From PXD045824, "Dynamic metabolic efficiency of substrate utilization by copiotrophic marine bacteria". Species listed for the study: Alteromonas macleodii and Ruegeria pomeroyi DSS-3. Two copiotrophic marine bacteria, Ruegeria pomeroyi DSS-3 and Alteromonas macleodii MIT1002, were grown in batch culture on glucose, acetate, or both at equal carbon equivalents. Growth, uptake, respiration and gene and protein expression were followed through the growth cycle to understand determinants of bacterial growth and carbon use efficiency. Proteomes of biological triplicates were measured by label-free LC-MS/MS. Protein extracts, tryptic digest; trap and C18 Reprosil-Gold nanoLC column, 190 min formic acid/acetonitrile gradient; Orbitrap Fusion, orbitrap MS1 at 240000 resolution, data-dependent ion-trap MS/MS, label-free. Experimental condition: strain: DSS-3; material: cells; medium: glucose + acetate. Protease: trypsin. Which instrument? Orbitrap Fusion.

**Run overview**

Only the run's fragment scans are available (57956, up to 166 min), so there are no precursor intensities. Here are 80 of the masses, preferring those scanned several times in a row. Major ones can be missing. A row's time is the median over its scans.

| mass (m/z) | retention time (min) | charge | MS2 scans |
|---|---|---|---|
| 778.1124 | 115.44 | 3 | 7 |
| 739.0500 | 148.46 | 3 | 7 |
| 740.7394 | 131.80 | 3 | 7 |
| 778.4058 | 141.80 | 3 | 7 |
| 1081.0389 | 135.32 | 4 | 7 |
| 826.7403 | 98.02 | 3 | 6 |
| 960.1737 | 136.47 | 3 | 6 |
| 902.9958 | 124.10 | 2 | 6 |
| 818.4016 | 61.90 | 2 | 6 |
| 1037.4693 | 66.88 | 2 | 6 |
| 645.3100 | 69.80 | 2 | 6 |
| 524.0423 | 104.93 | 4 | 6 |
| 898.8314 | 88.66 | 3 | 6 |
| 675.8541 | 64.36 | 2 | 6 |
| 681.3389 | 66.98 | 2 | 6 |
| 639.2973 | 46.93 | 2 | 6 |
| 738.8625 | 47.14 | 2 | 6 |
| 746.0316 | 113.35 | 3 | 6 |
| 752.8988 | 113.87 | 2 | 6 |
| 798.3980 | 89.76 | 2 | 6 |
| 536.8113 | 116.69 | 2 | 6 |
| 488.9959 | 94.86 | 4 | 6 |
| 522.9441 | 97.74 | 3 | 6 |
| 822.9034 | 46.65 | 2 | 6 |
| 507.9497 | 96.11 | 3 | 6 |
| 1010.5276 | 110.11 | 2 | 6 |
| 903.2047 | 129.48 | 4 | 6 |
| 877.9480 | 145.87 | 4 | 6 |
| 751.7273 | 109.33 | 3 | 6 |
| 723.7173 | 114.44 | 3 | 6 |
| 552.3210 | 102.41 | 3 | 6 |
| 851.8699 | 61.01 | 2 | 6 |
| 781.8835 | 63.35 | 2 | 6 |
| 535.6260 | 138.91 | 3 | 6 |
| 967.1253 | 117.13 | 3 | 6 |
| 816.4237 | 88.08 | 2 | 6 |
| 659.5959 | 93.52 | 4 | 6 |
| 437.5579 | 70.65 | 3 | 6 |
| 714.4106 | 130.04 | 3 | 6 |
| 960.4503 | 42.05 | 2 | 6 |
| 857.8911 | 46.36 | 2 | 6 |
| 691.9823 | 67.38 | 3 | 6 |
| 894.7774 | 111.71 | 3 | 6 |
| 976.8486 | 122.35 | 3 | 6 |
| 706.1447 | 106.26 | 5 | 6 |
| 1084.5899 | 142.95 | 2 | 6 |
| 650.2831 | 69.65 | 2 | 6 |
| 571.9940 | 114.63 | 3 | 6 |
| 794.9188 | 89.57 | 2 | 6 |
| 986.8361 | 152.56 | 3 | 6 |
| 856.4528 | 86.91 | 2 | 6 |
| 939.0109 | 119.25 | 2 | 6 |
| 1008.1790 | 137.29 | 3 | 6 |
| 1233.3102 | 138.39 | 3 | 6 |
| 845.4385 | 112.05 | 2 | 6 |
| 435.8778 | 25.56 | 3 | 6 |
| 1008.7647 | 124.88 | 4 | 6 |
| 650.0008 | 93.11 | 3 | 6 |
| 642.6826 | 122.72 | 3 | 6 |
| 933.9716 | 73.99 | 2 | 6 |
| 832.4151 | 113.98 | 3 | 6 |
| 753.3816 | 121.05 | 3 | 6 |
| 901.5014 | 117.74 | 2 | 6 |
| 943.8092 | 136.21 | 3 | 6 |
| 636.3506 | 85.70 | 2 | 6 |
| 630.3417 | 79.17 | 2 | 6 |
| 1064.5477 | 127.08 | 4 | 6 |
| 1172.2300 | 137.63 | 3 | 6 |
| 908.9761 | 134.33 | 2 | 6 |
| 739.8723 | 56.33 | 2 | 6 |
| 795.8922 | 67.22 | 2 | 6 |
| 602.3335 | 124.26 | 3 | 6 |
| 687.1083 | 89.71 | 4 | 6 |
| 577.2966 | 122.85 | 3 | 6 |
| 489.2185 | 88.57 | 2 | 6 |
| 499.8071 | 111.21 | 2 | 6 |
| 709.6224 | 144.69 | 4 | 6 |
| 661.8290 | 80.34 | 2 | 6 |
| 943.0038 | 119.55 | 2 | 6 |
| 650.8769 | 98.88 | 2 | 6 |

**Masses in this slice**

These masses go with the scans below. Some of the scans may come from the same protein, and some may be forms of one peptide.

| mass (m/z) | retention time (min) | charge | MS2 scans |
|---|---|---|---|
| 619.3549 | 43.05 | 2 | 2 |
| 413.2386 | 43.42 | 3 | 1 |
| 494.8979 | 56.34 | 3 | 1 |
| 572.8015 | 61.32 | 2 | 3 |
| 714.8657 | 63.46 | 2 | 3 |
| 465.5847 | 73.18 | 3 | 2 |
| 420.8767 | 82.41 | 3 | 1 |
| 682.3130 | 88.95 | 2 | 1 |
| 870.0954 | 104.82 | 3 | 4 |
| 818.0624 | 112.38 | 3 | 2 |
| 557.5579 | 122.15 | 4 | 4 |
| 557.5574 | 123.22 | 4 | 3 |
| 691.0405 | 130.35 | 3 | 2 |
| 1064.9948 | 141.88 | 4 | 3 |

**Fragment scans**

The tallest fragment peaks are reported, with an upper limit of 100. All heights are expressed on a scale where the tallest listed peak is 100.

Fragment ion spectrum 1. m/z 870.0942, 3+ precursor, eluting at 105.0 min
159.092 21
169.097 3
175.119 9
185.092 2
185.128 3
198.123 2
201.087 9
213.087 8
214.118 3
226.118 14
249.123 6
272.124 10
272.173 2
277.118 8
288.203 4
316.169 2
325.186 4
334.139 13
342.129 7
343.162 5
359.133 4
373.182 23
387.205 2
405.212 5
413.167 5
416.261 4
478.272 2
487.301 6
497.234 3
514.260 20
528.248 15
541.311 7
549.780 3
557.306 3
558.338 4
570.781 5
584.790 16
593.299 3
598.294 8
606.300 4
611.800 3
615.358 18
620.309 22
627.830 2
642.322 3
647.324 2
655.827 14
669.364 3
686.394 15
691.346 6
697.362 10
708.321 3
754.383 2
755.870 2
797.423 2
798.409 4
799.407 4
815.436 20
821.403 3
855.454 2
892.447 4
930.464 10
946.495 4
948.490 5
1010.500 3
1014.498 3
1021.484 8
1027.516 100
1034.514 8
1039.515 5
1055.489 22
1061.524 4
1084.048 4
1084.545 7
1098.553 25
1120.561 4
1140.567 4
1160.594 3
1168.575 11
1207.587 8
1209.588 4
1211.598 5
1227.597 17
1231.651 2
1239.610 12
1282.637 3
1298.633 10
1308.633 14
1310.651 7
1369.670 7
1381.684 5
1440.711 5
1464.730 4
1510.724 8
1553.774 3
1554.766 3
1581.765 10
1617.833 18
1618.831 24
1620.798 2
Top hit: RTDPQVGDWLAAAEAPDEAGAAQLR (prob. 99%)
Protein: Metal-dependent carboxypeptidase (SPO2053, Q5LRS2)
What each peak is: 1027.516: y10+, 1098.553: y11+, 373.182: b3+, 620.309: b11++, 1055.489: b9+, 159.092: immonium W, 514.260: y10++, 815.436: y8+, 615.358: y6+, 1227.597: y12+, 584.790: b10++, 528.248: b9++, 686.394: y7+, 655.827: b12++, 226.118: int PQ, 1239.610: b11+, 1168.575: b10+, 1298.633: y13+, 697.362: b6+, 930.464: y9+, 272.124: int VGD, 1581.765: b15+, 175.119: y1+, 201.087: int AE, 213.087: int DP, 1510.724: b14+, 598.294: b5+, 1310.651: b12+, 342.129: int PDE, 541.311: y5-NH3+, 1369.670: y14+, 487.301: y4+, 691.346: b13++, 413.167: int EAPD, 1440.711: y15+, 1381.684: b13+, 343.162: int AAAE, 1209.588: y12-H2O+, 325.186: int PQV, 288.203: y2+, 558.338: y5+, 798.409: y8-NH3+, 416.261: y3+, 359.133: int GDW, 549.780: y11++, 185.128: int LA, 1554.766: a15+ iso1, 497.234: int PQVGD, 1553.774: a15+, 611.800: b11-NH3++, 214.118: int AAA, 669.364: y7-NH3+, 169.097: int AP, 797.423: y8-H2O+, 754.383: b7+, 185.092: int DP-CO, 755.870: b14++, 198.123: int PQ-CO

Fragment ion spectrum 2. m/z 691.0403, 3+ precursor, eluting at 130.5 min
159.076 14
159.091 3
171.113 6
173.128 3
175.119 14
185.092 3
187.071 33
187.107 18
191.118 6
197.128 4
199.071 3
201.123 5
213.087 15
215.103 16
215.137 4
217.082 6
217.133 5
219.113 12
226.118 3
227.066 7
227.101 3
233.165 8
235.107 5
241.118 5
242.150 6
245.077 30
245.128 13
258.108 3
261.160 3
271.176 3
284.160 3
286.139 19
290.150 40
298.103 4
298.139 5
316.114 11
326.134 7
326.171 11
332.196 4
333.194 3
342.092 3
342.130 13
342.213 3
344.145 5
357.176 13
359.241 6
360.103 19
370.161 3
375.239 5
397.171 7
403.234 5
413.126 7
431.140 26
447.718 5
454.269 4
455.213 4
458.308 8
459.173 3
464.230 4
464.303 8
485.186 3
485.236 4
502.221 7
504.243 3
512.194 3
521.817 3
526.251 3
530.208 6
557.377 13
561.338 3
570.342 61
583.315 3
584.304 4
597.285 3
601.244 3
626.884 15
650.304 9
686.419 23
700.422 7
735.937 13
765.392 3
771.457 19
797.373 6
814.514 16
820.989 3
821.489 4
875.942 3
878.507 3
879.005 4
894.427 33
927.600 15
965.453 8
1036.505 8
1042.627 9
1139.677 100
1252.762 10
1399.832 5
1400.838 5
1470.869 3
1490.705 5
Top hit: ADEDVAAFLPDLKEVVALR (prob. 99%)
Protein: Metal-dependent carboxypeptidase (SPO2053, Q5LRS2)
What each peak is: 1139.677: y10+, 570.342: y10++, 290.150: int AAF, 187.071: b2+, 245.077: int DE, 431.140: b4+, 686.419: y6+, 771.457: y14++, 360.103: int DED, 286.139: int DVA, 187.107: int DV-CO, 814.514: y7+, 215.103: int DV, 213.087: int PD, 927.600: y8+, 626.884: y11++, 175.119: y1+, 159.076: a2+, 357.176: int DVAA, 557.377: y5+, 735.937: y13++, 219.113: int AF, 316.114: b3+, 326.171: int LPD, 1252.762: y11+, 1042.627: y9+, 464.303: y8++, 233.165: int FL-CO, 458.308: y4+, 227.066: int DE-H2O, 413.126: b4-H2O+, 700.422: y12++, 326.134: int EDV-H2O, 191.118: int AF-CO, 530.208: b5+, 359.241: y3+, 242.150: int VAA, 171.113: int VA, 217.082: int DE-CO, 344.145: int EDV, 1400.838: y12+ iso1, 403.234: int AAFL, 1399.832: y12+, 879.005: y16++ iso1, 332.196: int AFL, 454.269: int PDLK, 298.103: b3-H2O+, 821.489: y15++ iso1, 261.160: int FL, 342.092: int DED-H2O, 185.092: int PD-CO, 820.989: y15++, 601.244: b6+, 878.507: y16++, 459.173: int DEDV, 512.194: b5-H2O+, 271.176: y2-NH3+, 561.338: y10-H2O++, 521.817: y9++, 342.213: y3-NH3+, 1470.869: y13+

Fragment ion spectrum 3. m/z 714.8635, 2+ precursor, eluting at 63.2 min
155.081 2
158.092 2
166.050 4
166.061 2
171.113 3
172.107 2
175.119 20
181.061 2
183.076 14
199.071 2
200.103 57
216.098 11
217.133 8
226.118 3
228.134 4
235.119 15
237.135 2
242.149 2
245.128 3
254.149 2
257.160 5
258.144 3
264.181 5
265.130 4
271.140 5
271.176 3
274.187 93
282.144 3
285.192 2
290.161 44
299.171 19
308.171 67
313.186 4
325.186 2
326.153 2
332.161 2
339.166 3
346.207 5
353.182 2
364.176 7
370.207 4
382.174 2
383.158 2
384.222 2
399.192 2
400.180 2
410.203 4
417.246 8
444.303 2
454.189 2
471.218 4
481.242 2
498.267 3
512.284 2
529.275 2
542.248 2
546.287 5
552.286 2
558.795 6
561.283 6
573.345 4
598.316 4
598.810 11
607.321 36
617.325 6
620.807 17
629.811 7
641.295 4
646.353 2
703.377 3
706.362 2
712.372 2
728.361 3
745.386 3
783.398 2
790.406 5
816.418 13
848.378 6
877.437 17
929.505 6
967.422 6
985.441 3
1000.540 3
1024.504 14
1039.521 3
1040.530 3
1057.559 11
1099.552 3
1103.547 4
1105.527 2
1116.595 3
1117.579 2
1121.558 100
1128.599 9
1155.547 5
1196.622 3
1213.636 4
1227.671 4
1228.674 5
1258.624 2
Top hit: AVHPFSSGSGLDVR (prob. 99%)
Protein: Metal-dependent carboxypeptidase (SPO2053, Q5LRS2)
What each peak is: 1121.558: y11+, 274.187: y2+, 308.171: b3+, 290.161: b3-H2O+, 175.119: y1+, 620.807: y12-H2O++, 877.437: y9+, 235.119: int HP, 1024.504: y10+, 217.133: int PF-CO, 629.811: y12++, 561.283: y11++, 790.406: y8+, 257.160: y2-NH3+, 1155.547: b12+, 1103.547: y11-H2O+, 703.377: y7+, 245.128: int PF, 258.144: int SGL, 171.113: b2+, 158.092: y1-NH3+, 552.286: b5+, 332.161: int PFS, 237.135: int VH, 1258.624: y12+, 646.353: y6+
Probably mixed in: AQVAGAIAQAEAAQK/2 at m/z 713.89, with 200.103: b2+, 299.171: b3+, 346.207: y3+, 370.207: b4+, 417.246: y4+, 498.267: b6+, 546.287: y5+, 617.325: y6+, 745.386: y7+, 816.418: y8+, 929.505: y9+, 1000.540: y10+, 1057.559: y11+, 1128.599: y12+, 1227.671: y13+

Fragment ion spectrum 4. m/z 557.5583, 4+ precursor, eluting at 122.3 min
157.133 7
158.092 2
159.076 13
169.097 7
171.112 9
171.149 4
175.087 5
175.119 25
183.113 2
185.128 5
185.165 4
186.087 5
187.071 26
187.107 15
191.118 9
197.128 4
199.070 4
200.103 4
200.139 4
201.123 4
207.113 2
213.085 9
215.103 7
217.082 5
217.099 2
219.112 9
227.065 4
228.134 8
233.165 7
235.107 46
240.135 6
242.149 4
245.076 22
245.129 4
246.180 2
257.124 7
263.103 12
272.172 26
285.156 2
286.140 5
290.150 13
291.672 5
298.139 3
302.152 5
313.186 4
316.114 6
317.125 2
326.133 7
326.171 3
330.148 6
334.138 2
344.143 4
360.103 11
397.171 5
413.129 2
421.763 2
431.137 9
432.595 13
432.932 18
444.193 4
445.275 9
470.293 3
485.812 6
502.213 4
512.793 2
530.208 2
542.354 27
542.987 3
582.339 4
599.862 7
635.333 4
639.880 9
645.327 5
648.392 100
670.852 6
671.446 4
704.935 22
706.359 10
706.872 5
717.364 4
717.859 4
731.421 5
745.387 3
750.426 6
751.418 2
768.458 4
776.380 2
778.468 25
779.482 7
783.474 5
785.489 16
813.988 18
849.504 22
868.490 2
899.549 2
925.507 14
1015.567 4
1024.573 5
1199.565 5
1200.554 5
Compared with scan 2, the neutral mass is about 156.11 Da heavier. Shared peaks include scan 2's b2+, b3+, b4+, b5+ and y1+. Moved by the same mass, divided by the ion's charge: that scan's y8++ to 542.354 (y9++ here), y9++ to 599.862 (y10++ here), y10++ to 648.392 (y11++ here), y11++ to 704.935 (y12++ here), y12++ to 778.468 (y13++ here).
Top hit: ADEDVAAFLPDLKEVVALRR (prob. 99%)
Protein: Metal-dependent carboxypeptidase (SPO2053, Q5LRS2)
What each peak is: 648.392: y11++, 542.354: y9++, 187.071: b2+, 778.468: y13++, 175.119: y1+, 849.504: y15++, 704.935: y12++, 432.932: y11+++ iso1, 813.988: y14++, 159.076: a2+, 432.595: y11+++, 290.150: int AAF, 360.103: int DED, 639.880: y11-NH3++, 431.137: b4+, 599.862: y10++, 326.133: int EDV-H2O, 316.114: b3+, 485.812: y8++, 286.140: int DVA, 502.213: a5+, 242.149: int VAA, 344.143: int EDV, 470.293: y12+++, 326.171: int LPD, 542.987: y14+++, 158.092: y1-NH3+, 421.763: y7++, 530.208: b5+, 413.129: b4-H2O+

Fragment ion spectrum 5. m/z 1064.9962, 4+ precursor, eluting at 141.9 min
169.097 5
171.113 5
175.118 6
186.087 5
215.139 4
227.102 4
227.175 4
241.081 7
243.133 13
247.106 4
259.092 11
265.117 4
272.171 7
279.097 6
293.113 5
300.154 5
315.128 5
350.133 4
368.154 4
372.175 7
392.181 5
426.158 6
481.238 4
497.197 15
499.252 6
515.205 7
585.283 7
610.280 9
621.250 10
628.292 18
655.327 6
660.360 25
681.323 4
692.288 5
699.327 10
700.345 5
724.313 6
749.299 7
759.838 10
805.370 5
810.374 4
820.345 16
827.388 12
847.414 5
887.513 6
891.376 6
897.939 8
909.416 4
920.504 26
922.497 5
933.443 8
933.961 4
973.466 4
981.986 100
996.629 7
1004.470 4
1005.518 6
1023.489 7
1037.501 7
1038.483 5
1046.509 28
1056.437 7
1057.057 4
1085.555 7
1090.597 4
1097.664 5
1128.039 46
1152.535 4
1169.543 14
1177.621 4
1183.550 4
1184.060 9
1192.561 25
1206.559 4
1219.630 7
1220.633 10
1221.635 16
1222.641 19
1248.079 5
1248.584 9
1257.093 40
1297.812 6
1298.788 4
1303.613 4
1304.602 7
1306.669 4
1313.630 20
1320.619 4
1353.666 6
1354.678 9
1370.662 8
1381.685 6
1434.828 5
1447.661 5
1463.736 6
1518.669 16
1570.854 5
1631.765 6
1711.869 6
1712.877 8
Top hit: EEGQALAQGGDLYDALLEEYEPATSAAQIAETFDTMRPR (prob. 90%)
Protein: Metal-dependent carboxypeptidase (SPO2053, Q5LRS2)
What each peak is: 981.986: y18++, 1128.039: y20++, 1257.093: y22++, 1046.509: y19++, 660.360: y5+, 1192.561: y21++, 1313.630: y23++, 628.292: b6+, 1518.669: b15+, 497.197: b5-H2O+, 1169.543: b12+, 243.133: int LE, 827.388: b8+, 259.092: b2+, 699.327: b7+, 1248.584: y22-H2O++ iso1, 610.280: b6-H2O+, 1184.060: y21-H2O++ iso1, 897.939: y16++, 272.171: y2+, 372.175: int LEE, 515.205: b5+, 241.081: b2-H2O+, 1037.501: y19-H2O++, 279.097: int YD, 175.118: y1+, 426.158: b4-H2O+, 1631.765: b16+, 499.252: int PATSAA, 293.113: int EY, 186.087: int GQ, 1248.079: y22-H2O++, 169.097: int PA, 392.181: int DLY, 300.154: int DAL, 847.414: y15++, 315.128: int EGQ, 215.139: int LE-CO, 227.175: int LL, 973.466: y18-NH3++, 1183.550: y21-H2O++, 681.323: b7-H2O+, 350.133: int YDA, 227.102: int EP, 1206.559: y10-NH3+, 265.117: int EY-CO, 1152.535: y9+

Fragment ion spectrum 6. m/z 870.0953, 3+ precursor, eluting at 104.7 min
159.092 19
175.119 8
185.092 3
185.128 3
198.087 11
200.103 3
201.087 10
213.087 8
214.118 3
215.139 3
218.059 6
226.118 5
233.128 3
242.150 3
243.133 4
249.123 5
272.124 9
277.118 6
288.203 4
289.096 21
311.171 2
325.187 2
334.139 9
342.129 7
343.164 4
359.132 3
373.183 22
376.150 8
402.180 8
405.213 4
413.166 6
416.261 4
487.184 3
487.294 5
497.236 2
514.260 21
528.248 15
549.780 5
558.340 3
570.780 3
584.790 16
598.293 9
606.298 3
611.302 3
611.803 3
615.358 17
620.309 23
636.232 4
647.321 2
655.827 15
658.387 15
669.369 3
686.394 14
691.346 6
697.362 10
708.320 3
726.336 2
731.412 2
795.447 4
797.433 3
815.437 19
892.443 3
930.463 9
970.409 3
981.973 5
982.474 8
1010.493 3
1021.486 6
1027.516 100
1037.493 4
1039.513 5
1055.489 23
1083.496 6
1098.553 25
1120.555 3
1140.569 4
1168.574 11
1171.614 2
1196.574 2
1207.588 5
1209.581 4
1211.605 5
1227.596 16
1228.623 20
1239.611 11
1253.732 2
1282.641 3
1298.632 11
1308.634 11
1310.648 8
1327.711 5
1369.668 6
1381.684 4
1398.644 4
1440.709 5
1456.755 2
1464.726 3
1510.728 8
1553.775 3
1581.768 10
The same precursor as scan 1 and at about the same time. Recurring here: that scan's y10+, y10++, y11+, y11++, y12+, y13+, y14+ and y15+.
Top hit: RTDPQVGDWLAAAEAPDEAGAAQLR (prob. 99%)
Protein: Metal-dependent carboxypeptidase (SPO2053, Q5LRS2)
What each peak is: 1027.516: y10+, 1098.553: y11+, 620.309: b11++, 1055.489: b9+, 373.183: b3+, 514.260: y10++, 815.437: y8+, 159.092: immonium W, 615.358: y6+, 1227.596: y12+, 584.790: b10++, 655.827: b12++, 528.248: b9++, 686.394: y7+, 1239.611: b11+, 1298.632: y13+, 1168.574: b10+, 697.362: b6+, 201.087: int AE, 1581.768: b15+, 930.463: y9+, 272.124: int VGD, 598.293: b5+, 1510.728: b14+, 175.119: y1+, 1310.648: b12+, 213.087: int DP, 342.129: int PDE, 691.346: b13++, 1369.668: y14+, 413.166: int EAPD, 487.294: y4+, 226.118: int PQ, 1440.709: y15+, 549.780: y11++, 288.203: y2+, 343.164: int AAAE, 1209.581: y12-H2O+, 1381.684: b13+, 416.261: y3+, 558.340: y5+, 1553.775: a15+, 200.103: int AQ, 185.128: int LA, 242.150: int QL, 611.803: b11-H2O++ iso1, 797.433: y8-H2O+, 1010.493: y10-NH3+, 359.132: int GDW, 214.118: int AAA, 185.092: int DP-CO, 611.302: b11-H2O++, 669.369: y7-NH3+, 325.187: int PQV, 497.236: int PQVGD
Probably mixed in: FEGVTSVEALDDMTVK/2 at m/z 870.92, with 277.118: b2+, 334.139: b3+, 708.320: y6+, 892.443: y8+, 1021.486: y9+, 1120.555: y10+, 1207.588: y11+, 1308.634: y12+, 1464.726: y14+

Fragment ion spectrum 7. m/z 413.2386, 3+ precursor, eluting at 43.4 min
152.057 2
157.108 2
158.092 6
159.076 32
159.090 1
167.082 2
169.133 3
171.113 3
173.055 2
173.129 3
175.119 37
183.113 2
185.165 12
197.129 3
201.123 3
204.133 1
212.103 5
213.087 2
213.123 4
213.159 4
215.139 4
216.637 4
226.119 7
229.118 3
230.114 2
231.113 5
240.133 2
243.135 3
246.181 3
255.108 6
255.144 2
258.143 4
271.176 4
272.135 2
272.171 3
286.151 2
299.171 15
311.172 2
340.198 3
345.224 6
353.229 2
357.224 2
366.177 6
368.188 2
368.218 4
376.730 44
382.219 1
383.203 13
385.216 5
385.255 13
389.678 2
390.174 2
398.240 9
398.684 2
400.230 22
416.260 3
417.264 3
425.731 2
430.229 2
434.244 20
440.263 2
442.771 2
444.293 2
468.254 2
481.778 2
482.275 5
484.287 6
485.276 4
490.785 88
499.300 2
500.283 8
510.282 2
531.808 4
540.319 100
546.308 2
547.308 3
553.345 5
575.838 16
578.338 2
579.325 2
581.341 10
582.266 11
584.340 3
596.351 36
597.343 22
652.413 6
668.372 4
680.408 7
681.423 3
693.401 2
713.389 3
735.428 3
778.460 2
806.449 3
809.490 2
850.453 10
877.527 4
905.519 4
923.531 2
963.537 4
Top hit: SAVLDRPVPQR (prob. 99%)
Protein: Metal-dependent carboxypeptidase (SPO2053, Q5LRS2)
What each peak is: 540.319: y9++, 490.785: y8++, 376.730: y6++, 175.119: y1+, 596.351: y5+, 159.076: b2+, 400.230: y3+, 434.244: y7++, 575.838: y10++, 383.203: y3-NH3+, 185.165: int VL-CO, 850.453: y7-NH3+, 226.119: int PQ, 484.287: int VLDR, 158.092: y1-NH3+, 482.275: y4-NH3+, 385.216: int LDR, 258.143: b3+, 213.159: int VL, 368.218: y6-NH3++, 531.808: y9-NH3++, 963.537: y8-NH3+, 169.133: int PV-CO, 735.428: y6-NH3+, 171.113: int AV, 201.123: int LD-CO, 197.129: int PV, 229.118: int LD, 286.151: y2-NH3+, 468.254: int DRPV, 157.108: y1-H2O+, 272.135: int DR, 499.300: y4+, 353.229: int RPV, 579.325: y5-NH3+, 425.731: y7-NH3++, 481.778: y8-H2O++, 240.133: b3-H2O+, 382.219: y3-H2O+

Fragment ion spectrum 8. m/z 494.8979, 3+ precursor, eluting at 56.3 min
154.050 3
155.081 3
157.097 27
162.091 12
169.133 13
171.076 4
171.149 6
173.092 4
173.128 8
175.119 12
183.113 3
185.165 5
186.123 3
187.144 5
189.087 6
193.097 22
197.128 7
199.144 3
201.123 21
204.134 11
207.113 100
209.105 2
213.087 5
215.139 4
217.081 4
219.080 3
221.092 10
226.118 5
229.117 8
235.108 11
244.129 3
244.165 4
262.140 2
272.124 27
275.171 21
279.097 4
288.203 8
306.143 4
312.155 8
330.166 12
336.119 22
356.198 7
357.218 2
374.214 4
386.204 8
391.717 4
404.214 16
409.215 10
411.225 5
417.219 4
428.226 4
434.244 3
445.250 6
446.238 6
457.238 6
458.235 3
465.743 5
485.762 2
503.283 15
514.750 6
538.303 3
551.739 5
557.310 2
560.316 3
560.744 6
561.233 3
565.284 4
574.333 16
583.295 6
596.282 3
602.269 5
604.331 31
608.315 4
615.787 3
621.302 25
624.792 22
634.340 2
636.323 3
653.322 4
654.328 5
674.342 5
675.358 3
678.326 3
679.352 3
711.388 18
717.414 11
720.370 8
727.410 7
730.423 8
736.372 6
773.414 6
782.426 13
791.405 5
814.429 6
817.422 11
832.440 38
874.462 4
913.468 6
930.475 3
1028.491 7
Top hit: SFGYDMAHGRVDK (prob. 99%)
Protein: Metal-dependent carboxypeptidase (SPO2053, Q5LRS2)
What each peak is: 207.113: a2+, 336.119: int GYD, 624.792: y11++, 711.388: y6+, 574.333: y5+, 782.426: y7+, 235.108: b2+, 1028.491: y9+, 356.198: y6++, 514.750: y9++, 457.238: y8++, 913.468: y8+, 602.269: b11-H2O++, 391.717: y7++, 428.226: int GRVD, 596.282: y10++, 615.787: y11-H2O++, 244.129: y2-H2O+, 557.310: y5-NH3+, 262.140: y2+
Probably mixed in: GVDLTVEAGK/2 at m/z 494.77, with 157.097: b2+, 204.134: y2+, 272.124: b3+, 275.171: y3+, 404.214: y4+, 503.283: y5+, 604.331: y6+, 717.414: y7+, 832.440: y8+

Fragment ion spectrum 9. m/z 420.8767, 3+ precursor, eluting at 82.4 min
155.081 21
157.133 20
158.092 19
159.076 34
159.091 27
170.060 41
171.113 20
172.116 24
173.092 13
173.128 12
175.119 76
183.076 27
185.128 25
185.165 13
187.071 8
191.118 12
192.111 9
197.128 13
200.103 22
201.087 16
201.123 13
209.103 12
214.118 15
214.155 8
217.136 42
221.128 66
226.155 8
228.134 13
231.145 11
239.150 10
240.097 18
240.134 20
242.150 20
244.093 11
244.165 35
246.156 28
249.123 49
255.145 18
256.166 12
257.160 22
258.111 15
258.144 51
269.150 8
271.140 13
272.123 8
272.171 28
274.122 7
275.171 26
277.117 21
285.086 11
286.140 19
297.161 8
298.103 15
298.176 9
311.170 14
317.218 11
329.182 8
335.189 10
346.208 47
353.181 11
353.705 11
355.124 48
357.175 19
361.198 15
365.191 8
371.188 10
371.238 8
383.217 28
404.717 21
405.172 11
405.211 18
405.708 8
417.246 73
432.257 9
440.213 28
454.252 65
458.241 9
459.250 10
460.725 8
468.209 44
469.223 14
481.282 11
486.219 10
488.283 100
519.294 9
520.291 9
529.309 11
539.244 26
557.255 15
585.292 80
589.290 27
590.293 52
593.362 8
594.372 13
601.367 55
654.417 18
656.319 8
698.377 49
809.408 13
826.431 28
Top hit: SAFEQLMAHAR (prob. 99%)
Protein: Metal-dependent carboxypeptidase (SPO2053, Q5LRS2)
What each peak is: 585.292: y5+, 175.119: y1+, 454.252: y4+, 698.377: y6+, 159.076: b2+, 826.431: y7+, 383.217: y3+, 246.156: y2+, 158.092: y1-NH3+, 405.211: y7-NH3++, 809.408: y7-NH3+, 192.111: y3++
Probably mixed in: EADGLAVLAAAQK/3 at m/z 419.57, with 201.087: b2+, 275.171: y2+, 346.208: y3+, 417.246: y4+, 486.219: b5+, 488.283: y5+, 557.255: b6+, 601.367: y6+

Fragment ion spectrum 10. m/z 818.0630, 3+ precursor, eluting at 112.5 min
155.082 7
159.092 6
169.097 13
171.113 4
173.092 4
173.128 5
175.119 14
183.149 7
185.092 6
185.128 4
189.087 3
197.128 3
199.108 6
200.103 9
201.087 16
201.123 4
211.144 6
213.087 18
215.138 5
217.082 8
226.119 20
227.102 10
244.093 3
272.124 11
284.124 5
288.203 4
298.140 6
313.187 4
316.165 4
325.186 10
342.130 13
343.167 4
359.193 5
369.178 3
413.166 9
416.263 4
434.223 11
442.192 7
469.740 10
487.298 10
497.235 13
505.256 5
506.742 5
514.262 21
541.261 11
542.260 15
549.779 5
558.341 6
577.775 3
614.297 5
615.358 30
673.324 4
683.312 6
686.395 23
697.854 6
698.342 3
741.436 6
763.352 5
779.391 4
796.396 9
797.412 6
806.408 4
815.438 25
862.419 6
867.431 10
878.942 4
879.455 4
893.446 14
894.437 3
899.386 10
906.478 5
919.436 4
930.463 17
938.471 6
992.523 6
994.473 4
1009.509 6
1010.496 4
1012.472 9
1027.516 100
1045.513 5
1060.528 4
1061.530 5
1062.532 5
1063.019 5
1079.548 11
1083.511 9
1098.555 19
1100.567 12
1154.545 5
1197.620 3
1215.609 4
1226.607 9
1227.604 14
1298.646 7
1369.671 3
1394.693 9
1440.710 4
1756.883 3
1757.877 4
Relative to scan 1, the neutral mass is about 156.09 Da lighter. Recurring here: that scan's y10+, y10++, y11+, y11++, y12+, y13+, y14+ and y15+. Shifted by that mass: scan 1's b3+ to 217.082 (b2+ here), b5+ to 442.192 (b4+ here), b6+ to 541.261 (b5+ here), b9+ to 899.386 (b8+ here), b10+ to 1012.472 (b9+ here).
Top hit: TDPQVGDWLAAAEAPDEAGAAQLR (prob. 99%)
Protein: Metal-dependent carboxypeptidase (SPO2053, Q5LRS2)
What each peak is: 1027.516: y10+, 615.358: y6+, 815.438: y8+, 686.395: y7+, 514.262: y10++, 226.119: int PQ, 1098.555: y11+, 213.087: int DP, 930.463: y9+, 201.087: int AE, 175.119: y1+, 1227.604: y12+, 497.235: int PQVGD, 169.097: int AP, 342.130: int PDE, 541.261: b5+, 272.124: int VGD, 487.298: y4+, 325.186: int PQV, 899.386: b8+, 1083.511: b10+, 1012.472: b9+, 413.166: int EAPD, 200.103: int AQ, 217.082: b2+, 442.192: b4+, 1298.646: y13+, 683.312: int PQVGDW, 159.092: immonium W, 298.140: int EAP, 185.092: int DP-CO, 1009.509: y10-H2O+, 558.341: y5+, 1154.545: b11+, 505.256: y10-H2O++, 284.124: int APD, 549.779: y11++, 614.297: y12++, 185.128: int LA, 416.263: y3+, 919.436: y18-NH3++, 173.092: int AE-CO, 1010.496: y10-NH3+, 313.187: int AQL, 288.203: y2+, 1440.710: y15+, 994.473: b9-H2O+, 1369.671: y14+, 189.087: a2+, 369.178: int AEAP

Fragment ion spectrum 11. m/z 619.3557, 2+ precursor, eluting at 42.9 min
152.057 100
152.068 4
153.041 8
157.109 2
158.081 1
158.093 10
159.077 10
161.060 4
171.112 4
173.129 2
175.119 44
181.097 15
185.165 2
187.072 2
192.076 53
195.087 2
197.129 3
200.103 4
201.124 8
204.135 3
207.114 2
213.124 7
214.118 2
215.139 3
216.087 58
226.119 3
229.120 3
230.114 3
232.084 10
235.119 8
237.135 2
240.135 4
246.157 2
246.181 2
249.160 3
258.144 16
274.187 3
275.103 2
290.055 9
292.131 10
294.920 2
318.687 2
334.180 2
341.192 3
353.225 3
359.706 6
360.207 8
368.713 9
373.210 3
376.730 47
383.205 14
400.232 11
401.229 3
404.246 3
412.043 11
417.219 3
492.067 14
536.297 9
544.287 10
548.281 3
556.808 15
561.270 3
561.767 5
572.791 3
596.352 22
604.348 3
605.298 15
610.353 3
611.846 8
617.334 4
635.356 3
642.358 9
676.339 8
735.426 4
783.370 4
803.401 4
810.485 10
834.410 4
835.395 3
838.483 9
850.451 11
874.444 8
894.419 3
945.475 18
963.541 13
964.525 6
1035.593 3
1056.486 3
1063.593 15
The same neutral mass as scan 7, in a different charge state and at about the same time. The peaks in common include that scan's b2+, b3+, y1+, y3+, y5+ and y6++.
Top hit: SAVLDRPVPQR (prob. 99%)
Protein: Metal-dependent carboxypeptidase (SPO2053, Q5LRS2)
What each peak is: 376.730: y6++, 175.119: y1+, 596.352: y5+, 258.144: b3+, 1063.593: b10+, 383.205: y3-NH3+, 963.541: y8-NH3+, 400.232: y3+, 850.451: y7-NH3+, 159.077: b2+, 810.485: a8+, 158.093: y1-NH3+, 838.483: b8+, 642.358: b6+, 735.426: y6-NH3+, 240.135: b3-H2O+, 1035.593: a10+, 610.353: precursor-H2O++, 353.225: b4-H2O+, 157.109: y1-H2O+

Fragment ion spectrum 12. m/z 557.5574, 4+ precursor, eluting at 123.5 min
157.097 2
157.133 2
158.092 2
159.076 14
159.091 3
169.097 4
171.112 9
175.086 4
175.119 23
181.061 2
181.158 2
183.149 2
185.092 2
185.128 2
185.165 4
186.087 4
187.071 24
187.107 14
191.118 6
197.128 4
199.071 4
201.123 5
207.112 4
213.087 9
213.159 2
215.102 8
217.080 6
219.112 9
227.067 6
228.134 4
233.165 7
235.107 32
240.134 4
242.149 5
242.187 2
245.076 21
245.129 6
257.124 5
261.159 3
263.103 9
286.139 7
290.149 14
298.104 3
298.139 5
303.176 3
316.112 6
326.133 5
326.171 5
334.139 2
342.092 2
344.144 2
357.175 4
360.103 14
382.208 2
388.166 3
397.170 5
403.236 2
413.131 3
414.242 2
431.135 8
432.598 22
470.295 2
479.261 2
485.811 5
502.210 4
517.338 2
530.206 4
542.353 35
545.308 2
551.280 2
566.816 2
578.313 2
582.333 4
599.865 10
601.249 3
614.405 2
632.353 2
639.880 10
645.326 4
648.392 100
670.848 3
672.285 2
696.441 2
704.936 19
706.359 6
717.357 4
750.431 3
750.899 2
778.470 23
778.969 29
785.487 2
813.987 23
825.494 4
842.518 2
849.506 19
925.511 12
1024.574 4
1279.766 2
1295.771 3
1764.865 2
Same precursor as scan 4. The peaks in common include scan 4's y10++, y11++, y11+++, y12++, y12+++, y13++, y14++ and y15++.
Top hit: ADEDVAAFLPDLKEVVALRR (prob. 99%)
Protein: Metal-dependent carboxypeptidase (SPO2053, Q5LRS2)
What each peak is: 648.392: y11++, 542.353: y9++, 778.969: y13++ iso1, 187.071: b2+, 778.470: y13++, 175.119: y1+, 813.987: y14++, 432.598: y11+++, 245.076: int DE, 849.506: y15++, 704.936: y12++, 360.103: int DED, 159.076: a2+, 187.107: int DV-CO, 290.149: int AAF, 599.865: y10++, 639.880: y11-NH3++, 213.087: int PD, 219.112: int AF, 171.112: int VA, 431.135: b4+, 215.102: int DV, 233.165: int FL-CO, 286.139: int DVA, 217.080: int DE-CO, 227.067: int DE-H2O, 191.118: int AF-CO, 316.112: b3+, 485.811: y8++, 326.171: int LPD, 326.133: int EDV-H2O, 242.149: int VAA, 530.206: b5+, 825.494: y7-NH3+, 357.175: int DVAA, 502.210: a5+, 261.159: int FL, 413.131: b4-H2O+, 601.249: b6+, 1295.771: y11+, 298.104: b3-H2O+, 185.128: int AL, 344.144: int EDV, 470.295: y12+++, 842.518: y7+, 696.441: y6-NH3+, 158.092: y1-NH3+, 614.405: y5+, 672.285: b7+, 342.092: int DED-H2O, 185.092: int PD-CO, 242.187: int LK, 403.236: int AAFL, 157.133: int AL-CO

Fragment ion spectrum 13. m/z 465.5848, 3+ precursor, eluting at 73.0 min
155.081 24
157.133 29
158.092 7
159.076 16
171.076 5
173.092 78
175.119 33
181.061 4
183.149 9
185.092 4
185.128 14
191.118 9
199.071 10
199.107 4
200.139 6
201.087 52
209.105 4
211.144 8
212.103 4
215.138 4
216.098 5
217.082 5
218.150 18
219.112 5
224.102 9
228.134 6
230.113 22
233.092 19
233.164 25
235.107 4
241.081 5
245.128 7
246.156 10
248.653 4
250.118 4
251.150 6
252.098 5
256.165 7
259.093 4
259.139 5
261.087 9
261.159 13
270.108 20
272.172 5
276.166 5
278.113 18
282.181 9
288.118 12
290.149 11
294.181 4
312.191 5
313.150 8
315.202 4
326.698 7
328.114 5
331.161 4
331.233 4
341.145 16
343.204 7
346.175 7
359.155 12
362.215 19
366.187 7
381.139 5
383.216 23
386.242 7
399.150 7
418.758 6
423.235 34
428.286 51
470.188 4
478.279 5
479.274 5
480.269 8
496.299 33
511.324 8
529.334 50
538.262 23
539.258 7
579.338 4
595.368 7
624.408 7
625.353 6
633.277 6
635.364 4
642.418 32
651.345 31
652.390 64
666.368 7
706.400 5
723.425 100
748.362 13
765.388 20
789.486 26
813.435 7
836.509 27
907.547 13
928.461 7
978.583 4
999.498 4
Top hit: AEESAAIAGVLHAR (prob. 98%)
Protein: Metal-dependent carboxypeptidase (SPO2053, Q5LRS2)
What each peak is: 723.425: y7+, 173.092: a2+, 652.390: y6+, 201.087: b2+, 496.299: y4+, 175.119: y1+, 836.509: y8+, 383.216: y3+, 230.113: int SAA, 270.108: int ESA-H2O, 362.215: y7++, 907.547: y9+, 288.118: int ESA, 359.155: int ESAA, 246.156: y2+, 366.187: y3-NH3+, 595.368: y5+, 158.092: y1-NH3+, 326.698: y6++, 256.165: int AAI, 399.150: b4-H2O+, 418.758: y8++, 228.134: int AGV, 706.400: y7-NH3+, 479.274: y4-NH3+, 248.653: y4++, 212.103: int SAA-H2O, 635.364: y6-NH3+, 470.188: b5-H2O+, 978.583: y10+

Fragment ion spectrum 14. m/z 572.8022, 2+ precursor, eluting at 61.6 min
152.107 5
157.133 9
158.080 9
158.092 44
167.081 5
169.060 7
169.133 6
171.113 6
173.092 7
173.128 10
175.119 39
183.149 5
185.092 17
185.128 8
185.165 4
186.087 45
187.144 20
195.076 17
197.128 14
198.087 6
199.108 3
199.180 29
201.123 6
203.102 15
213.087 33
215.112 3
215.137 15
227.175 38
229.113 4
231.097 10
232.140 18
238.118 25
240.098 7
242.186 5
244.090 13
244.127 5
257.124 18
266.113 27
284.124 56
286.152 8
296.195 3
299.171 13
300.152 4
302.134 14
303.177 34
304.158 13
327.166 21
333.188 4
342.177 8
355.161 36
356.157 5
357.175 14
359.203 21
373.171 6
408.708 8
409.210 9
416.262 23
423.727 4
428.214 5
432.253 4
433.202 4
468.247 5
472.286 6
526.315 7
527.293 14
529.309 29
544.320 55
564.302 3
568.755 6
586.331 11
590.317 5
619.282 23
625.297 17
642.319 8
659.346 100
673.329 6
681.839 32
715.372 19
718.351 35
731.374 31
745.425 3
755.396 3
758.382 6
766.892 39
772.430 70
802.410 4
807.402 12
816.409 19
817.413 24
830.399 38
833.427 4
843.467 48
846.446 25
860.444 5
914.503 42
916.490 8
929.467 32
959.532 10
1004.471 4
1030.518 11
Top hit: ETAALDQIAGR (prob. 99%)
Protein: Metal-dependent carboxypeptidase (SPO2053, Q5LRS2)
What each peak is: 659.346: y6+, 772.430: y7+, 284.124: b3-H2O+, 544.320: y5+, 843.467: y8+, 158.092: y1-NH3+, 914.503: y9+, 175.119: y1+, 355.161: b4-H2O+, 303.177: y3+, 213.087: b2-H2O+, 416.262: y4+, 232.140: y2+, 203.102: a2+, 527.293: y5-NH3+, 302.134: b3+, 357.175: int LDQ, 244.090: int DQ, 231.097: b2+, 157.133: int AL-CO, 642.319: y6-NH3+, 286.152: y3-NH3+, 185.128: int AL, 173.092: int TA, 373.171: b4+, 244.127: int TAA, 468.247: b5-H2O+, 428.214: int ALDQ, 215.112: y2-NH3+, 755.396: y7-NH3+

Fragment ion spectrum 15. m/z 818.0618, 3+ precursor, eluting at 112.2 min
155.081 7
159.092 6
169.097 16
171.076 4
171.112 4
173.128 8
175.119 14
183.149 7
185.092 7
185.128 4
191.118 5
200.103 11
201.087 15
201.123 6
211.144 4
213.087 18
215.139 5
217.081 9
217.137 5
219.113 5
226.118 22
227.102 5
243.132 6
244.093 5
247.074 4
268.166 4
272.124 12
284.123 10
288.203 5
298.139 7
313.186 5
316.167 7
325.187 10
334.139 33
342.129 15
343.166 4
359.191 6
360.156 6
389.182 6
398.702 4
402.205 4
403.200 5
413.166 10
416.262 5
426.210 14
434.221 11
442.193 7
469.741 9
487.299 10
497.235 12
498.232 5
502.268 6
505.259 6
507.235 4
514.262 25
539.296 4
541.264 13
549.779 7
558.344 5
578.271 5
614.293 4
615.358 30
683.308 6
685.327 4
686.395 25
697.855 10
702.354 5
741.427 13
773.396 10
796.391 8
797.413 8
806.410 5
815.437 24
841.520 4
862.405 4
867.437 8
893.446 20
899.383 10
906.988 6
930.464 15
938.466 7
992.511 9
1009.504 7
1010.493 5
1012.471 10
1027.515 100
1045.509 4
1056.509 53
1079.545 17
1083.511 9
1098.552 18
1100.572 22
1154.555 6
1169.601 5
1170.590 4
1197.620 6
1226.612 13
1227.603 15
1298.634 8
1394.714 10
Same precursor as scan 10 and at about the same time. Shared peaks include scan 10's y8+, y9+, y10+, y10++, y11+, y11++, y12+ and y13+.
Top hit: TDPQVGDWLAAAEAPDEAGAAQLR (prob. 99%)
Protein: Metal-dependent carboxypeptidase (SPO2053, Q5LRS2)
What each peak is: 1027.515: y10+, 615.358: y6+, 514.262: y10++, 686.395: y7+, 815.437: y8+, 1098.552: y11+, 930.464: y9+, 342.129: int PDE, 1227.603: y12+, 175.119: y1+, 541.264: b5+, 497.235: int PQVGD, 272.124: int VGD, 200.103: int AGA, 487.299: y4+, 325.187: int PQV, 899.383: b8+, 1012.471: b9+, 413.166: int EAPD, 284.123: int APD, 1083.511: b10+, 217.081: b2+, 1298.634: y13+, 442.193: b4+, 298.139: int EAP, 1009.504: y10-H2O+, 549.779: y11++, 505.259: y10-H2O++, 159.092: immonium W, 1154.555: b11+, 416.262: y3+, 1010.493: y10-NH3+, 288.203: y2+, 313.186: int AQL
Probably mixed in: IEPAFSVSEFVQGAR/2 at m/z 818.92, with 243.132: b2+, 806.410: y7+, 893.446: y8+, 992.511: y9+, 1079.545: y10+, 1226.612: y11+, 1394.714: y13+

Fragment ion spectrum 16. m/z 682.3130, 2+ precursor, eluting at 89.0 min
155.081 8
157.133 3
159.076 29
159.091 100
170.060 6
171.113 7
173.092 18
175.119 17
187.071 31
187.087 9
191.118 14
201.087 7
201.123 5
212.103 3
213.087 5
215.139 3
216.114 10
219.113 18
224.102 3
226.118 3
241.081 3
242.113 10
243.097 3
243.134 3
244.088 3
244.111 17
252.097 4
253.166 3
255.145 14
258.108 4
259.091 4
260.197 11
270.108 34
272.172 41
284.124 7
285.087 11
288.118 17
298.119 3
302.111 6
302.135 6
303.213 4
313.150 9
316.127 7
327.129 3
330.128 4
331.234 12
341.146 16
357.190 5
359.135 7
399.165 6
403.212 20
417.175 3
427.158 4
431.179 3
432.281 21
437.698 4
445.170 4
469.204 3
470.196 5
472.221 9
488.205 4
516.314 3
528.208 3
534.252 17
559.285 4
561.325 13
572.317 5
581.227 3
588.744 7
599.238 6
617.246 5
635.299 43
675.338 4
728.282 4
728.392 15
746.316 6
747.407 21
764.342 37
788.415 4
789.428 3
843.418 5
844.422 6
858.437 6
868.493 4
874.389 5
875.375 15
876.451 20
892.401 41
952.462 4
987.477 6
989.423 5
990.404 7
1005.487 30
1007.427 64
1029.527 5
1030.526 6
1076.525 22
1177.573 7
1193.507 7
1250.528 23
Top hit: LGWDQETMMPR (prob. 99%)
Protein: Metal-dependent carboxypeptidase (SPO2053, Q5LRS2)
What each peak is: 159.091: immonium W, 1007.427: y8+, 635.299: y5+, 272.172: y2+, 892.401: y7+, 764.342: y6+, 1250.528: y10+, 403.212: y3+, 175.119: y1+, 534.252: y4+, 875.375: y7-NH3+, 255.145: y2-NH3+, 472.221: b4+, 990.404: y8-NH3+, 171.113: b2+, 359.135: int GWD, 588.744: y9-NH3++, 1193.507: y9+, 302.111: int WD, 357.190: b3+, 989.423: y8-H2O+, 874.389: y7-H2O+, 437.698: y7-H2O++, 258.108: int QE
Probably mixed in: DATAEEWETALK/2 at m/z 682.32, with 187.071: b2+, 260.197: y2+, 288.118: b3+, 331.234: y3+, 432.281: y4+, 561.325: y5+, 747.407: y6+, 876.451: y7+, 1005.487: y8+, 1076.525: y9+, 1177.573: y10+

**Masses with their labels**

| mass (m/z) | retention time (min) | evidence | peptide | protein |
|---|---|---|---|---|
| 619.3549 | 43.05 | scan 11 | SAVLDRPVPQR | Metal-dependent carboxypeptidase (Q5LRS2) |
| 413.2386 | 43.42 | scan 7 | SAVLDRPVPQR | Metal-dependent carboxypeptidase (Q5LRS2) |
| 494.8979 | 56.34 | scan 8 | SFGYDMAHGRVDK | Metal-dependent carboxypeptidase (Q5LRS2) |
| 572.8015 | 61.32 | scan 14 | ETAALDQIAGR | Metal-dependent carboxypeptidase (Q5LRS2) |
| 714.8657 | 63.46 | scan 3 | AVHPFSSGSGLDVR | Metal-dependent carboxypeptidase (Q5LRS2) |
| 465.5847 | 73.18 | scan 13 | AEESAAIAGVLHAR | Metal-dependent carboxypeptidase (Q5LRS2) |
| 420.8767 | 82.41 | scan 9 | SAFEQLMAHAR | Metal-dependent carboxypeptidase (Q5LRS2) |
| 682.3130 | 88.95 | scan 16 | LGWDQETMMPR | Metal-dependent carboxypeptidase (Q5LRS2) |
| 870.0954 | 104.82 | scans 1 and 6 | RTDPQVGDWLAAAEAPDEAGAAQLR | Metal-dependent carboxypeptidase (Q5LRS2) |
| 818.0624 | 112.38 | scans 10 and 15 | TDPQVGDWLAAAEAPDEAGAAQLR | Metal-dependent carboxypeptidase (Q5LRS2) |
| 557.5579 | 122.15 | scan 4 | ADEDVAAFLPDLKEVVALRR | Metal-dependent carboxypeptidase (Q5LRS2) |
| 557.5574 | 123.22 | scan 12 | ADEDVAAFLPDLKEVVALRR | Metal-dependent carboxypeptidase (Q5LRS2) |
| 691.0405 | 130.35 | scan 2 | ADEDVAAFLPDLKEVVALR | Metal-dependent carboxypeptidase (Q5LRS2) |
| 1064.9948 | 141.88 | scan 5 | EEGQALAQGGDLYDALLEEYEPATSAAQIAETFDTMRPR | Metal-dependent carboxypeptidase (Q5LRS2) |

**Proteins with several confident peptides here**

- Scans 1, 2, 3, 4, 5, 6, 7, 8, 9, 10, 11, 12, 13, 14, 15 and 16: 12 peptides of Metal-dependent carboxypeptidase (SPO2053, Q5LRS2). These scans cover residues 2-34, 41-79, 115-173, 179-189 and 209-235 of its 489 residues.